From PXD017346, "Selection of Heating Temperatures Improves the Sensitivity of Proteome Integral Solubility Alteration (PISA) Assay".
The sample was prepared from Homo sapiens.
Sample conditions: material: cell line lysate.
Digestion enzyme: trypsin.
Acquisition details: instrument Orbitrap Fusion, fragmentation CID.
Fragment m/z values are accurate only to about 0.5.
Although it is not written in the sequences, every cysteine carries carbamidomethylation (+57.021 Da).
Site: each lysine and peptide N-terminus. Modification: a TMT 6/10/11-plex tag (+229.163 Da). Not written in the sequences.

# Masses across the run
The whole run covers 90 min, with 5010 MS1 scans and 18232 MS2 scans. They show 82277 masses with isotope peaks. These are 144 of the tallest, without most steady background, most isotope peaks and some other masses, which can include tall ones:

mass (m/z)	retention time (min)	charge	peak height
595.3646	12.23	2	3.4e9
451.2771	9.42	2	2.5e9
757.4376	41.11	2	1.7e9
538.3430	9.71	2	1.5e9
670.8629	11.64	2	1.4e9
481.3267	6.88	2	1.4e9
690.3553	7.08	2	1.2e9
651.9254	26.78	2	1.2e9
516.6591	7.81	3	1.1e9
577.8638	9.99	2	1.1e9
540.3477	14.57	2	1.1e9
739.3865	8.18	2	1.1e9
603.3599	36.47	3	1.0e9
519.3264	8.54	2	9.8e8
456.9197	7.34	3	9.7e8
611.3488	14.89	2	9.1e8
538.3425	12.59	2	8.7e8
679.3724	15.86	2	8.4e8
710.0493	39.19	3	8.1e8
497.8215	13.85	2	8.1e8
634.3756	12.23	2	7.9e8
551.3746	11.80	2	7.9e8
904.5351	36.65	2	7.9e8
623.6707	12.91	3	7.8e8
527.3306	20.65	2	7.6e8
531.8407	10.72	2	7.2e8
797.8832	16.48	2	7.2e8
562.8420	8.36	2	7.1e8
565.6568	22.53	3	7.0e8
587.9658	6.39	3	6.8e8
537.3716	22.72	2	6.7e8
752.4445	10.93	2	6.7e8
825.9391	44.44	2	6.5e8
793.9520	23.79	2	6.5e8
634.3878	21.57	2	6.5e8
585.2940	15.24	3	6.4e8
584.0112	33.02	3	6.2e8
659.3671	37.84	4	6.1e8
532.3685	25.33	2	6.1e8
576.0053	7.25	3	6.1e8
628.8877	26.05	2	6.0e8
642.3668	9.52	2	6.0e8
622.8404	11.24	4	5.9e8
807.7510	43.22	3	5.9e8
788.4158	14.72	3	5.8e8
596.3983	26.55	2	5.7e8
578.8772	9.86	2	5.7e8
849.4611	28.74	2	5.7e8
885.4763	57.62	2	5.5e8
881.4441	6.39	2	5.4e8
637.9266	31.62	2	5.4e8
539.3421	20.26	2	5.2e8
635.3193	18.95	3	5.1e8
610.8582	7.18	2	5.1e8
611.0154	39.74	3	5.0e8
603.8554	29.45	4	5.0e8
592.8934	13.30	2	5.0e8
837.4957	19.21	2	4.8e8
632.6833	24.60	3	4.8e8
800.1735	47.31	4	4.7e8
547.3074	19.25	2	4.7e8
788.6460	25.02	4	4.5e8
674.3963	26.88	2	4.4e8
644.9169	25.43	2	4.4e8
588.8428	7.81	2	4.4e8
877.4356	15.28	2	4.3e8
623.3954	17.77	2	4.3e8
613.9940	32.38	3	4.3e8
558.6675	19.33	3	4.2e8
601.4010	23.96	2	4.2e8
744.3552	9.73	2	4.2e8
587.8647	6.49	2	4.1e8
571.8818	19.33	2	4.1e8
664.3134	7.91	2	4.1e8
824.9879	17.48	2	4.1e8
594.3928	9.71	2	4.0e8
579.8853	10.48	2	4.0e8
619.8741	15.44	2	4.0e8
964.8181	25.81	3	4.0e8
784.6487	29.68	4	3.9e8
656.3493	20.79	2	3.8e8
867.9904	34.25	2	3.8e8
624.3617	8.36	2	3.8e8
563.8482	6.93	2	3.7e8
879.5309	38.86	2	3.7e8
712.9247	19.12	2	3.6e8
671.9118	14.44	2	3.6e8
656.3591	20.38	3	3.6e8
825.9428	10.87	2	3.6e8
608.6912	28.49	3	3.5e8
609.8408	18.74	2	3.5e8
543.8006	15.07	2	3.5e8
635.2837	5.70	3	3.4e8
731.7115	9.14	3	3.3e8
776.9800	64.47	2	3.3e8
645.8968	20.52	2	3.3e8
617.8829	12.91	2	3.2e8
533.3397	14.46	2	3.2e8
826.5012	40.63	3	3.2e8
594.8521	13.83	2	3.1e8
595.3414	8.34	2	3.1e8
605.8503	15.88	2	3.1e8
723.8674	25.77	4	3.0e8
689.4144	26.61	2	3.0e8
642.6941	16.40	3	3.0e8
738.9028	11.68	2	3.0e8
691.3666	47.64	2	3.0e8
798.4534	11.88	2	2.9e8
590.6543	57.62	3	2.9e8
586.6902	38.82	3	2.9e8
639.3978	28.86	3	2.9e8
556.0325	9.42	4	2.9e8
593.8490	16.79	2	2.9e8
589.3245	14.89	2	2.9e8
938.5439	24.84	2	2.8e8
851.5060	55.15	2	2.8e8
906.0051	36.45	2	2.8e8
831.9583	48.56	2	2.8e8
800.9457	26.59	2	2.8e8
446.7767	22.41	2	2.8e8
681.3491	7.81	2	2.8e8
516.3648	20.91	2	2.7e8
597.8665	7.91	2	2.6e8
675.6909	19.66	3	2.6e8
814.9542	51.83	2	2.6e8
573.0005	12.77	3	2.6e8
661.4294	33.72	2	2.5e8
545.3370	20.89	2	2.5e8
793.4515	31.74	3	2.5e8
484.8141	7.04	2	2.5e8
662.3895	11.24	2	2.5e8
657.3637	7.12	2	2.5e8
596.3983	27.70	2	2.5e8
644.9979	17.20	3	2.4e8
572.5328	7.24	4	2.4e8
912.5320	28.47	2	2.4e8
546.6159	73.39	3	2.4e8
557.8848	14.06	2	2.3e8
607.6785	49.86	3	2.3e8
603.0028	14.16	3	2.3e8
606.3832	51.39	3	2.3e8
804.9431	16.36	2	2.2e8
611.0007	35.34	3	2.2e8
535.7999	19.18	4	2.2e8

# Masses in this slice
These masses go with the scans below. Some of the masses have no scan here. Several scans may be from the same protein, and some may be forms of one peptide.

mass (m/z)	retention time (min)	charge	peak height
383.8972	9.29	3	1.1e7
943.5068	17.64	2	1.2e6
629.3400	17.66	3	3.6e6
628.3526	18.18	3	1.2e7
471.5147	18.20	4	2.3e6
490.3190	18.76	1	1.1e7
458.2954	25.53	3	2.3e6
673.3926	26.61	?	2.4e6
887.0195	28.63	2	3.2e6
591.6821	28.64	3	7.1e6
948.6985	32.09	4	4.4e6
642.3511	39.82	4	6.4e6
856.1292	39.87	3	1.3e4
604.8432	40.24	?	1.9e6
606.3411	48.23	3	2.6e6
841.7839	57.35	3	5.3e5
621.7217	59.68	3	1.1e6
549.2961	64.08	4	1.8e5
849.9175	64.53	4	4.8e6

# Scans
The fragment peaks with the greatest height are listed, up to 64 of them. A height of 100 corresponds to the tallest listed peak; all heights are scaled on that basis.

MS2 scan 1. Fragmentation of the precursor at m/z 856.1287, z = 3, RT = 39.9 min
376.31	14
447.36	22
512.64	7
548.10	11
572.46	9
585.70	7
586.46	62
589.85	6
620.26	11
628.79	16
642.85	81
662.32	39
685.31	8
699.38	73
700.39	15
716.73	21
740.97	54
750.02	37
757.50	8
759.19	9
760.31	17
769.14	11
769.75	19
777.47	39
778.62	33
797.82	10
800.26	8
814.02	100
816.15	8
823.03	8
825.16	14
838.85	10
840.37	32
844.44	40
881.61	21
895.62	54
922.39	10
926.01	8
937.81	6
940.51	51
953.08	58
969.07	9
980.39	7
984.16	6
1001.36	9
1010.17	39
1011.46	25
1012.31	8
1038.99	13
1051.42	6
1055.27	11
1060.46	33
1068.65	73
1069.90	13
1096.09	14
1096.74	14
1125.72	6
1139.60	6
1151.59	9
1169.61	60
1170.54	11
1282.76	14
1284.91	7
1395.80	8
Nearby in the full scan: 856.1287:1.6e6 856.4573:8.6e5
Fragment annotation: 376.31 is y1 | 447.36 is y2 | 585.70 is y9++ | 586.46 is b8++ | 642.85 is b9++ | 662.32 is y4 | 699.38 is b10++ | 740.97 is b11-H2O++ | 750.02 is b11++ | 777.47 is y5 | 814.02 is b13++ | 895.62 is b14++ | 926.01 is y15++ | 940.51 is y6 | 953.08 is b15++ | 1010.17 is b16++ | 1011.46 is y7 | 1012.31 is y7 13C | 1060.46 is b17++ | 1068.65 is y8 | 1151.59 is y9-H2O | 1169.61 is y9 | 1170.54 is y9 13C | 1282.76 is y10 | 1284.91 is b9 | 1395.80 is y11
Top hit: FEPIHGNFLLTGAYDNTAK, 99%

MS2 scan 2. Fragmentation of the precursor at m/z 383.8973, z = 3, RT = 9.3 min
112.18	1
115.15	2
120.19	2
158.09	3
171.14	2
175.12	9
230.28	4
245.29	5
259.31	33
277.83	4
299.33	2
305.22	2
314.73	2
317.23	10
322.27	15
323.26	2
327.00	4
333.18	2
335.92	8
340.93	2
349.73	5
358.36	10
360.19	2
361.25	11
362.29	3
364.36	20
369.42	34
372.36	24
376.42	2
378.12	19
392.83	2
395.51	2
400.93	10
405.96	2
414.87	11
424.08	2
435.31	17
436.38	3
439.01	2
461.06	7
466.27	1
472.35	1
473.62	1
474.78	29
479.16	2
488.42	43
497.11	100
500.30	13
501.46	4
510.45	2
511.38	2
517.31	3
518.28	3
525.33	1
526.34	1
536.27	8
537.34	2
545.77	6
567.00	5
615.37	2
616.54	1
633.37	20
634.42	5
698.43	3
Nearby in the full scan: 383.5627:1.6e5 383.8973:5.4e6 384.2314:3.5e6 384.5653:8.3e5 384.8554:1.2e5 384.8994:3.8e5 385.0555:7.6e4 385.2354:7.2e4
Fragment annotation: 120.19 is Imm-F | 158.09 is y1-NH3 | 175.12 is y1 | 259.31 is b2++ | 305.22 is y2-NH3 | 317.23 is y5++ | 322.27 is y2 | 333.18 is a1 | 358.36 is b4++ | 361.25 is b1 | 362.29 is b1 13C | 378.12 is p-H2O+++ | 414.87 is b5++ | 435.31 is y3 | 436.38 is y3 13C | 488.42 is b6++ | 500.30 is b2-NH3 | 501.46 is b2-NH3 13C | 517.31 is b2 | 518.28 is y4-H2O | 536.27 is y4 | 537.34 is y4 13C | 615.37 is y5-H2O | 633.37 is y5 | 634.42 is y5 13C | 698.43 is b4-NH3
Top hit: MRPTLFR, 99%

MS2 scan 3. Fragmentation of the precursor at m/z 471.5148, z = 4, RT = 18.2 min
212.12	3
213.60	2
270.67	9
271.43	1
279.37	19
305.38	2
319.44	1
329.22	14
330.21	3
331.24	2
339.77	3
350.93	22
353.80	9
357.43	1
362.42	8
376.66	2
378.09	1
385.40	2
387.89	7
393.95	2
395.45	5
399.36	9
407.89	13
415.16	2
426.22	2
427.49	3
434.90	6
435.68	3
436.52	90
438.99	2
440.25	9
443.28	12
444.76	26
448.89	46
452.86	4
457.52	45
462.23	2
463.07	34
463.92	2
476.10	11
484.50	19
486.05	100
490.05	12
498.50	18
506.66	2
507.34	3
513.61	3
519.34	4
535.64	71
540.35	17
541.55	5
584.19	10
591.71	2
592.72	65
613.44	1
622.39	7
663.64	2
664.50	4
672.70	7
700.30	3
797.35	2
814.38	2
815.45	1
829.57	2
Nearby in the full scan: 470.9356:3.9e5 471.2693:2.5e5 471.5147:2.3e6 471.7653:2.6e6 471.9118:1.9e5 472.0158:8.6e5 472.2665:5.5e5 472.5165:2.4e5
Fragment annotation: 270.67 is b3++ | 329.22 is b1 | 350.93 is b4++ | 387.89 is y4++ | 407.89 is b5++ | 426.22 is b2 | 436.52 is y5++ | 448.89 is y9+++ | 457.52 is b6++ | 486.05 is y6++ | 535.64 is y7++ | 540.35 is b3 | 541.55 is b3 13C | 592.72 is y8++ | 700.30 is b4
Top hit: VPNCNVVPHFNK, 99%

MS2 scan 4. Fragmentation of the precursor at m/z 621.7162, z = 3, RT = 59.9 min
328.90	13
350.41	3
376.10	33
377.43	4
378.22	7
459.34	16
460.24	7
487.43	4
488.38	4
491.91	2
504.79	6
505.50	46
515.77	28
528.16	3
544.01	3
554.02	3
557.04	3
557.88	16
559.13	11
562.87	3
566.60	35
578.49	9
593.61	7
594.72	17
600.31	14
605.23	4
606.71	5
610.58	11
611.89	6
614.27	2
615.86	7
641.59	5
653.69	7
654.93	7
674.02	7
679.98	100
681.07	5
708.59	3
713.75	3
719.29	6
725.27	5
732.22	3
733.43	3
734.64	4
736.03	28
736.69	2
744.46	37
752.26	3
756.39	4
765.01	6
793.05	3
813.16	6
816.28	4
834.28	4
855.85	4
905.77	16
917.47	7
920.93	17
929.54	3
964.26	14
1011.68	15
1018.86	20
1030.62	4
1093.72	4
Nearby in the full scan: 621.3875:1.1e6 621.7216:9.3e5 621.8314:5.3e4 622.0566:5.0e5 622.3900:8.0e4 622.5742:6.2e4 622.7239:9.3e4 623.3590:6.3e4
Fragment annotation: 376.10 is y1 | 459.34 is b6++ | 505.50 is y2 | 515.77 is b7++ | 528.16 is b3 | 566.60 is b8++ | 600.31 is y3-H2O | 611.89 is y8++ | 679.98 is b10++ | 744.46 is b11++ | 917.47 is b6 | 1030.62 is b7
Top hit: LGQLLYLTNLEK, 99%

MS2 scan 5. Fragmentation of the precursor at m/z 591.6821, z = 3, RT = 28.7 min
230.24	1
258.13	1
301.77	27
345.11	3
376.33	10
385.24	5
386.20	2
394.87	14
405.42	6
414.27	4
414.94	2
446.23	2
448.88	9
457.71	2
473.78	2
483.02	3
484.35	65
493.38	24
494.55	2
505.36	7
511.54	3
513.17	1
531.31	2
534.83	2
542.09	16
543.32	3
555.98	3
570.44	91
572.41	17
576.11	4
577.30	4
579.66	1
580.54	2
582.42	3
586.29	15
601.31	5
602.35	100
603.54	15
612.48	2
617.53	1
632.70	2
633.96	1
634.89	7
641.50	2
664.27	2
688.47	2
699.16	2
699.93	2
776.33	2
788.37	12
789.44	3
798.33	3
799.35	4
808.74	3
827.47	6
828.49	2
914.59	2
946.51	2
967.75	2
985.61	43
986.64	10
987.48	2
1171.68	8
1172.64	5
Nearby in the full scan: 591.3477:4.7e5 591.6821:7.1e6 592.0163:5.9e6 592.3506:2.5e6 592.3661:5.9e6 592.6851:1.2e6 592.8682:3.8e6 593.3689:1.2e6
Fragment annotation: 301.77 is y3++ | 376.33 is y1 | 394.87 is y4++ | 405.42 is b6-H2O++ | 414.27 is b6++ | 448.88 is b7-H2O++ | 457.71 is b7++ | 484.35 is b8-H2O++ | 493.38 is b8++ | 505.36 is y2 | 577.30 is b9-H2O++ | 602.35 is y3 | 603.54 is y3 13C | 634.89 is b10++ | 641.50 is b4 | 788.37 is y4 | 789.44 is y4 13C | 827.47 is b6 | 828.49 is b6 13C | 914.59 is b7 | 946.51 is y6 | 985.61 is b8 | 986.64 is b8 13C | 1171.68 is b9 | 1172.64 is b9 13C
Top hit: VAIQSVSAWPEK, 99%

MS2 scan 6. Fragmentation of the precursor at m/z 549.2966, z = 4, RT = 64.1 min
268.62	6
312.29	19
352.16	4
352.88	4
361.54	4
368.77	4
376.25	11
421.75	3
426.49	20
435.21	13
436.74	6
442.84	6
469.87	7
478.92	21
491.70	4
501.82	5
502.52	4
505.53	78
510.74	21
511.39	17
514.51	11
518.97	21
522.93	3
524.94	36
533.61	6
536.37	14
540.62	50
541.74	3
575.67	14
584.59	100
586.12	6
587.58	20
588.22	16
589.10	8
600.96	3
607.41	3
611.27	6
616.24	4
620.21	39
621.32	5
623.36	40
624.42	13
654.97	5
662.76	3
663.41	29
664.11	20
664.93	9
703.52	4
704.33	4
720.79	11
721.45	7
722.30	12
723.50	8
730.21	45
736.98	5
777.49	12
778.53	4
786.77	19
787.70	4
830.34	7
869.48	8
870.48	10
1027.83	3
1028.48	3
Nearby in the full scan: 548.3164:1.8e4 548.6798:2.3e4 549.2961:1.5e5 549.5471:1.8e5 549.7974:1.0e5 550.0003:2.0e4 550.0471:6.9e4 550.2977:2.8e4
Fragment annotation: 312.29 is y3++ | 376.25 is y1 | 478.92 is b6++ | 505.53 is b7-H2O++ | 510.74 is y7++ | 514.51 is b7++ | 536.37 is y2 | 584.59 is y8++ | 588.22 is b8++ | 620.21 is y9++ | 623.36 is y3 | 624.42 is y3 13C | 663.41 is y10++ | 720.79 is b11-H2O++ | 722.30 is b4 | 730.21 is b11++ | 736.98 is y11++ | 777.49 is b12-H2O++ | 786.77 is b12++ | 869.48 is b5
Top hit: LYDTFSAFGNILSCK, 99%

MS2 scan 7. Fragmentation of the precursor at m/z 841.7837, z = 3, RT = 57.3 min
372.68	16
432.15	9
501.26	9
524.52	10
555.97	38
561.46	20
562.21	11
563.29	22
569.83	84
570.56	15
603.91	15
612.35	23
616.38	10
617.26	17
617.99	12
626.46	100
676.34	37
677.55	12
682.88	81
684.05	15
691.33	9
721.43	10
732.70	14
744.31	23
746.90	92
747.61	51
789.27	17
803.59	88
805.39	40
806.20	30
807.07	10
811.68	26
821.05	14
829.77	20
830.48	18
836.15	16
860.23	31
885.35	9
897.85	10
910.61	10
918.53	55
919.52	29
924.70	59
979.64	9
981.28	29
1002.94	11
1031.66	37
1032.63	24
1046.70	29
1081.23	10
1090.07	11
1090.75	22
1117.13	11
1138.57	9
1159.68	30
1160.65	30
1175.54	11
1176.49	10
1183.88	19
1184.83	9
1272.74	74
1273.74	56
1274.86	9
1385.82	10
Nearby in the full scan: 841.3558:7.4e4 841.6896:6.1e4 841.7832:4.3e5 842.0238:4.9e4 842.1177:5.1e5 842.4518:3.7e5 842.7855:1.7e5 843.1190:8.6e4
Fragment annotation: 372.68 is b4++ | 432.15 is y4 | 501.26 is b2 | 563.29 is y5 | 569.83 is b7++ | 626.46 is b8++ | 676.34 is y6 | 682.88 is b9++ | 744.31 is b4 | 746.90 is b10++ | 803.59 is b11++ | 805.39 is y7 | 860.23 is b12++ | 918.53 is y8 | 919.52 is y8 13C | 924.70 is b13++ | 981.28 is b14++ | 1031.66 is y9 | 1032.63 is y9 13C | 1046.70 is b15++ | 1081.23 is b16-H2O++ or y18-H2O++ | 1090.07 is b16++ or y18++ | 1138.57 is b7 | 1159.68 is y10 | 1272.74 is y11 | 1273.74 is y11 13C | 1385.82 is y12
Top hit: DRNEPCHIIQILEIMSAVR, 99%

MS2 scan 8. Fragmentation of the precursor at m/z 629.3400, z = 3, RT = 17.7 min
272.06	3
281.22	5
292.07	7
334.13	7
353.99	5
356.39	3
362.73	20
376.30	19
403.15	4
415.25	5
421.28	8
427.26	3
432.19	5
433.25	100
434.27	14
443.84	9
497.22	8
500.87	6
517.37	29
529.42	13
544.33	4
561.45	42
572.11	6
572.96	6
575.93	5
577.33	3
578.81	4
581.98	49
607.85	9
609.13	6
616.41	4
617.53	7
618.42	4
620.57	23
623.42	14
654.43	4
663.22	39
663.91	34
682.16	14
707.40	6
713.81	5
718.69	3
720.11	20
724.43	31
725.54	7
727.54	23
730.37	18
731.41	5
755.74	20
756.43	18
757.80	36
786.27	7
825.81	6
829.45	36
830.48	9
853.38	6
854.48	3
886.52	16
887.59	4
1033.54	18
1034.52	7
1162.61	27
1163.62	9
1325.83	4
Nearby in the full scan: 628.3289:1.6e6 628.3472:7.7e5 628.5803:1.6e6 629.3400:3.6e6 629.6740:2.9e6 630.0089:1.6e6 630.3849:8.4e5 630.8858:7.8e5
Fragment annotation: 281.22 is y3++ | 362.73 is y4++ | 376.30 is y1 | 433.25 is y2 | 434.27 is y2 13C | 443.84 is b7++ | 500.87 is y6++ | 517.37 is b8++ | 529.42 is y7++ | 561.45 is y3 | 572.96 is b9-H2O++ | 578.81 is y8++ | 581.98 is b9++ | 623.42 is p-H2O+++ | 654.43 is b10-H2O++ | 663.22 is b10++ | 707.40 is y4-NH3 | 724.43 is y4 | 725.54 is y4 13C | 727.54 is b11++ | 730.37 is b5 | 731.41 is b5 13C | 755.74 is b12++ | 829.45 is b6 | 830.48 is b6 13C | 853.38 is y5 | 854.48 is y5 13C | 886.52 is b7 | 887.59 is b7 13C | 1033.54 is b8 | 1034.52 is b8 13C | 1162.61 is b9 | 1163.62 is b9 13C
Top hit: VDQSAVGFEYQGK, 99%

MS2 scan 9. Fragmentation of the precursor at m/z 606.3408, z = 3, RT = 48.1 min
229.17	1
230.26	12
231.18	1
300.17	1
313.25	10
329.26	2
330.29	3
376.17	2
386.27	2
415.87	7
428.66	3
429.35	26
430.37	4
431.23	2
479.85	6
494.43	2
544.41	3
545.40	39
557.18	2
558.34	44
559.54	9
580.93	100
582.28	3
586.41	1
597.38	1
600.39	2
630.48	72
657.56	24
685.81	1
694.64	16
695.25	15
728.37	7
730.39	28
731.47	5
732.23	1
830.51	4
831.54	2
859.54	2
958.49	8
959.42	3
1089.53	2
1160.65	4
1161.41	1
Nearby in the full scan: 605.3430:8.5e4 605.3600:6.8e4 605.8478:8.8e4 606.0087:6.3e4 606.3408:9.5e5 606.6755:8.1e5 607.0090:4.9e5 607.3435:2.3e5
Fragment annotation: 330.29 is a2 | 415.87 is b6++ | 429.35 is y2-H2O | 479.85 is b7++ | 545.40 is b8++ | 558.34 is y3 | 559.54 is y3 13C | 580.93 is b9++ | 600.39 is b4 | 630.48 is b10++ | 657.56 is y4 | 728.37 is y5 | 730.39 is y11++ | 731.47 is b5 | 830.51 is b6 | 831.54 is b6 13C | 859.54 is y6 | 958.49 is b7 | 959.42 is b7 13C | 1089.53 is b8 | 1160.65 is b9
Top hit: GALEMVQMAVE[Dehydrated]AK, 55%

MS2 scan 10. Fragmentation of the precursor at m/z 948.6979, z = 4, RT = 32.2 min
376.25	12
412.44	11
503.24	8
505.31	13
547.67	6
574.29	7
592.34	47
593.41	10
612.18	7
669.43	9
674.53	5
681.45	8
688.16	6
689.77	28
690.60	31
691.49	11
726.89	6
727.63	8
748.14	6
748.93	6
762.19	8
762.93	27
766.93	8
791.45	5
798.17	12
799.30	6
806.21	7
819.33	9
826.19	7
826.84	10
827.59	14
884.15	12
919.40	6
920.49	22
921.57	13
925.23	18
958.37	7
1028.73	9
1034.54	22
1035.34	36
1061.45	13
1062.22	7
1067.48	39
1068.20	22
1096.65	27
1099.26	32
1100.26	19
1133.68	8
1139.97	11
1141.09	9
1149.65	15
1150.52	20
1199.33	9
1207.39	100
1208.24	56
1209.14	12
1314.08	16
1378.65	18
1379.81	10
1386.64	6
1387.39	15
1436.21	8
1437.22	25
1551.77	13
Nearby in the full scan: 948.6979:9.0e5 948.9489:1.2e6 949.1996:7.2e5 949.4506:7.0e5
Fragment annotation: 376.25 is y1 | 412.44 is b7++ | 505.31 is y2 | 547.67 is b10++ | 574.29 is y3-H2O | 592.34 is y3 | 593.41 is y3 13C | 612.18 is b11++ | 669.43 is b12++ | 674.53 is y4-NH3 | 689.77 is y10++ | 726.89 is b13++ | 798.17 is y12++ | 826.84 is b16++ | 884.15 is b17++ | 920.49 is y6 | 921.57 is y6 13C | 1034.54 is b19++ | 1099.26 is b20++ | 1149.65 is b21++ or y8-NH3 | 1207.39 is b22++ | 1378.65 is y10 | 1379.81 is y10 13C | 1386.64 is b25++ | 1436.21 is b26++
Top hit: ASAGHAVSIAQDDAGADDWETDPDFVNDVSEK with an M+1 precursor, 85%

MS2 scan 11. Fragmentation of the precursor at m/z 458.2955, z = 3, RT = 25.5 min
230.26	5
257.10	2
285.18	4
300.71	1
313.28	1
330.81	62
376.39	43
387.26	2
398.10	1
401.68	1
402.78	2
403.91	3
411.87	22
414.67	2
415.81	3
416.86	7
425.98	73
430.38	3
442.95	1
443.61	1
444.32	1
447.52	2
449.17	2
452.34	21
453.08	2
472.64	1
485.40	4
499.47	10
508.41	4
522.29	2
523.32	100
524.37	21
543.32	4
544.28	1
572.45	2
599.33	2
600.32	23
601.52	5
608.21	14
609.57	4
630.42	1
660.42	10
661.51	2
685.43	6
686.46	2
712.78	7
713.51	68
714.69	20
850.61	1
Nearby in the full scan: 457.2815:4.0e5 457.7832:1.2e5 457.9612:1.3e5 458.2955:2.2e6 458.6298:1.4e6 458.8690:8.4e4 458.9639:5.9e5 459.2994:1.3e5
Fragment annotation: 330.81 is y3++ | 376.39 is y1 | 387.26 is y4++ | 415.81 is y5++ | 416.86 is b6-H2O++ | 425.98 is b6++ | 430.38 is b2 | 452.34 is p-H2O+++ | 499.47 is b7++ | 523.32 is y2 | 524.37 is y2 13C | 543.32 is b3 | 544.28 is b3 13C | 600.32 is b4 | 660.42 is y3 | 661.51 is y3 13C | 713.51 is b5 | 714.69 is b5 13C
Top hit: SLIGLHFK, 99%

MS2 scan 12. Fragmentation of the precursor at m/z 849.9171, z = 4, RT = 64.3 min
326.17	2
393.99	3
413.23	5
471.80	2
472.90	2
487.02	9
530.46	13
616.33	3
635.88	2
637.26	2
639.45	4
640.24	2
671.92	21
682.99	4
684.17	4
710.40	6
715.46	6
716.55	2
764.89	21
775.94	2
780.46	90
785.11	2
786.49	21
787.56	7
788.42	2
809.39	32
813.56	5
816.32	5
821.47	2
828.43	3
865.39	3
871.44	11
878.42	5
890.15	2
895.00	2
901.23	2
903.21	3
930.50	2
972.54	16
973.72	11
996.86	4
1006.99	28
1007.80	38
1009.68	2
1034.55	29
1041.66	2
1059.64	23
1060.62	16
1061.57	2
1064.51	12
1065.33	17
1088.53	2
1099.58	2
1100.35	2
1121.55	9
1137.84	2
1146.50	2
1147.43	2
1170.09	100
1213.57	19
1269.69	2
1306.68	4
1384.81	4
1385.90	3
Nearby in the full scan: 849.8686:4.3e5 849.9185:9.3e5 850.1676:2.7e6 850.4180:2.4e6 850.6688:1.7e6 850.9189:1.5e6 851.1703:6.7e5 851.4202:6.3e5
Fragment annotation: 487.02 is b6++ | 530.46 is b7++ | 616.33 is b3 | 671.92 is y15+++ | 682.99 is y10++ | 715.46 is b4 | 716.55 is b4 13C | 780.46 is y18+++ | 786.49 is b5 | 787.56 is b5 13C | 809.39 is y19+++ | 871.44 is y20+++ | 901.23 is y13++ | 972.54 is b6 | 973.72 is b6 13C | 1006.99 is y15++ | 1007.80 is b15-H2O++ or b24+++ | 1034.55 is y6 | 1041.66 is b7-H2O | 1059.64 is b7 | 1064.51 is y16++ | 1269.69 is b9 | 1384.81 is b10 | 1385.90 is b10 13C
Top hit: LLCVAWSPLDPDCIYSGADDFCVHK, 90%

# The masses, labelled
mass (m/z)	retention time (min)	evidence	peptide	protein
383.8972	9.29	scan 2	MRPTLFR	GGA1
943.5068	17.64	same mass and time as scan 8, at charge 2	VDQSAVGFEYQGK	CTTN
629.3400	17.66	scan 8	VDQSAVGFEYQGK	CTTN
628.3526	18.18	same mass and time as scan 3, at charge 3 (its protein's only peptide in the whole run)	VPNCNVVPHFNK	UBA3 (rests on one peptide)
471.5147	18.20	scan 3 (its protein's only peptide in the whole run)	VPNCNVVPHFNK	UBA3 (rests on one peptide)
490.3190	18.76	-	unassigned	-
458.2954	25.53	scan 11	SLIGLHFK	MAGOHB (or a close relative)
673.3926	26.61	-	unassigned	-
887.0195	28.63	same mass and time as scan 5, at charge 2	VAIQSVSAWPEK	CNDP2
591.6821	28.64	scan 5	VAIQSVSAWPEK	CNDP2
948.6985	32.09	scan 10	ASAGHAVSIAQDDAGADDWETDPDFVNDVSEK with an M+1 precursor	CTTN
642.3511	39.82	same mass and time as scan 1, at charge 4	FEPIHGNFLLTGAYDNTAK	PRPF4
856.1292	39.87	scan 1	FEPIHGNFLLTGAYDNTAK	PRPF4
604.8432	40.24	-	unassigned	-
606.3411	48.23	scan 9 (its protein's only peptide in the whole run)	GALEMVQMAVE[Dehydrated]AK (uncertain)	TRAPPC3, if the peptide is right (rests on one peptide)
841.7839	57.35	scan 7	DRNEPCHIIQILEIMSAVR	TATDN1
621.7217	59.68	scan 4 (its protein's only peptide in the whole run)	LGQLLYLTNLEK	SHPRH (rests on one peptide)
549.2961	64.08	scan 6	LYDTFSAFGNILSCK	PABPC1 (or a close relative)
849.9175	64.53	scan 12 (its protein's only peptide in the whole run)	LLCVAWSPLDPDCIYSGADDFCVHK	GEMIN5 (rests on one peptide)

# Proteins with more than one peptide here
- Scans 8 and 10: 2 peptides of Src substrate cortactin (CTTN, Q14247). These scans cover residues 4-35 and 132-144 of its 550 residues.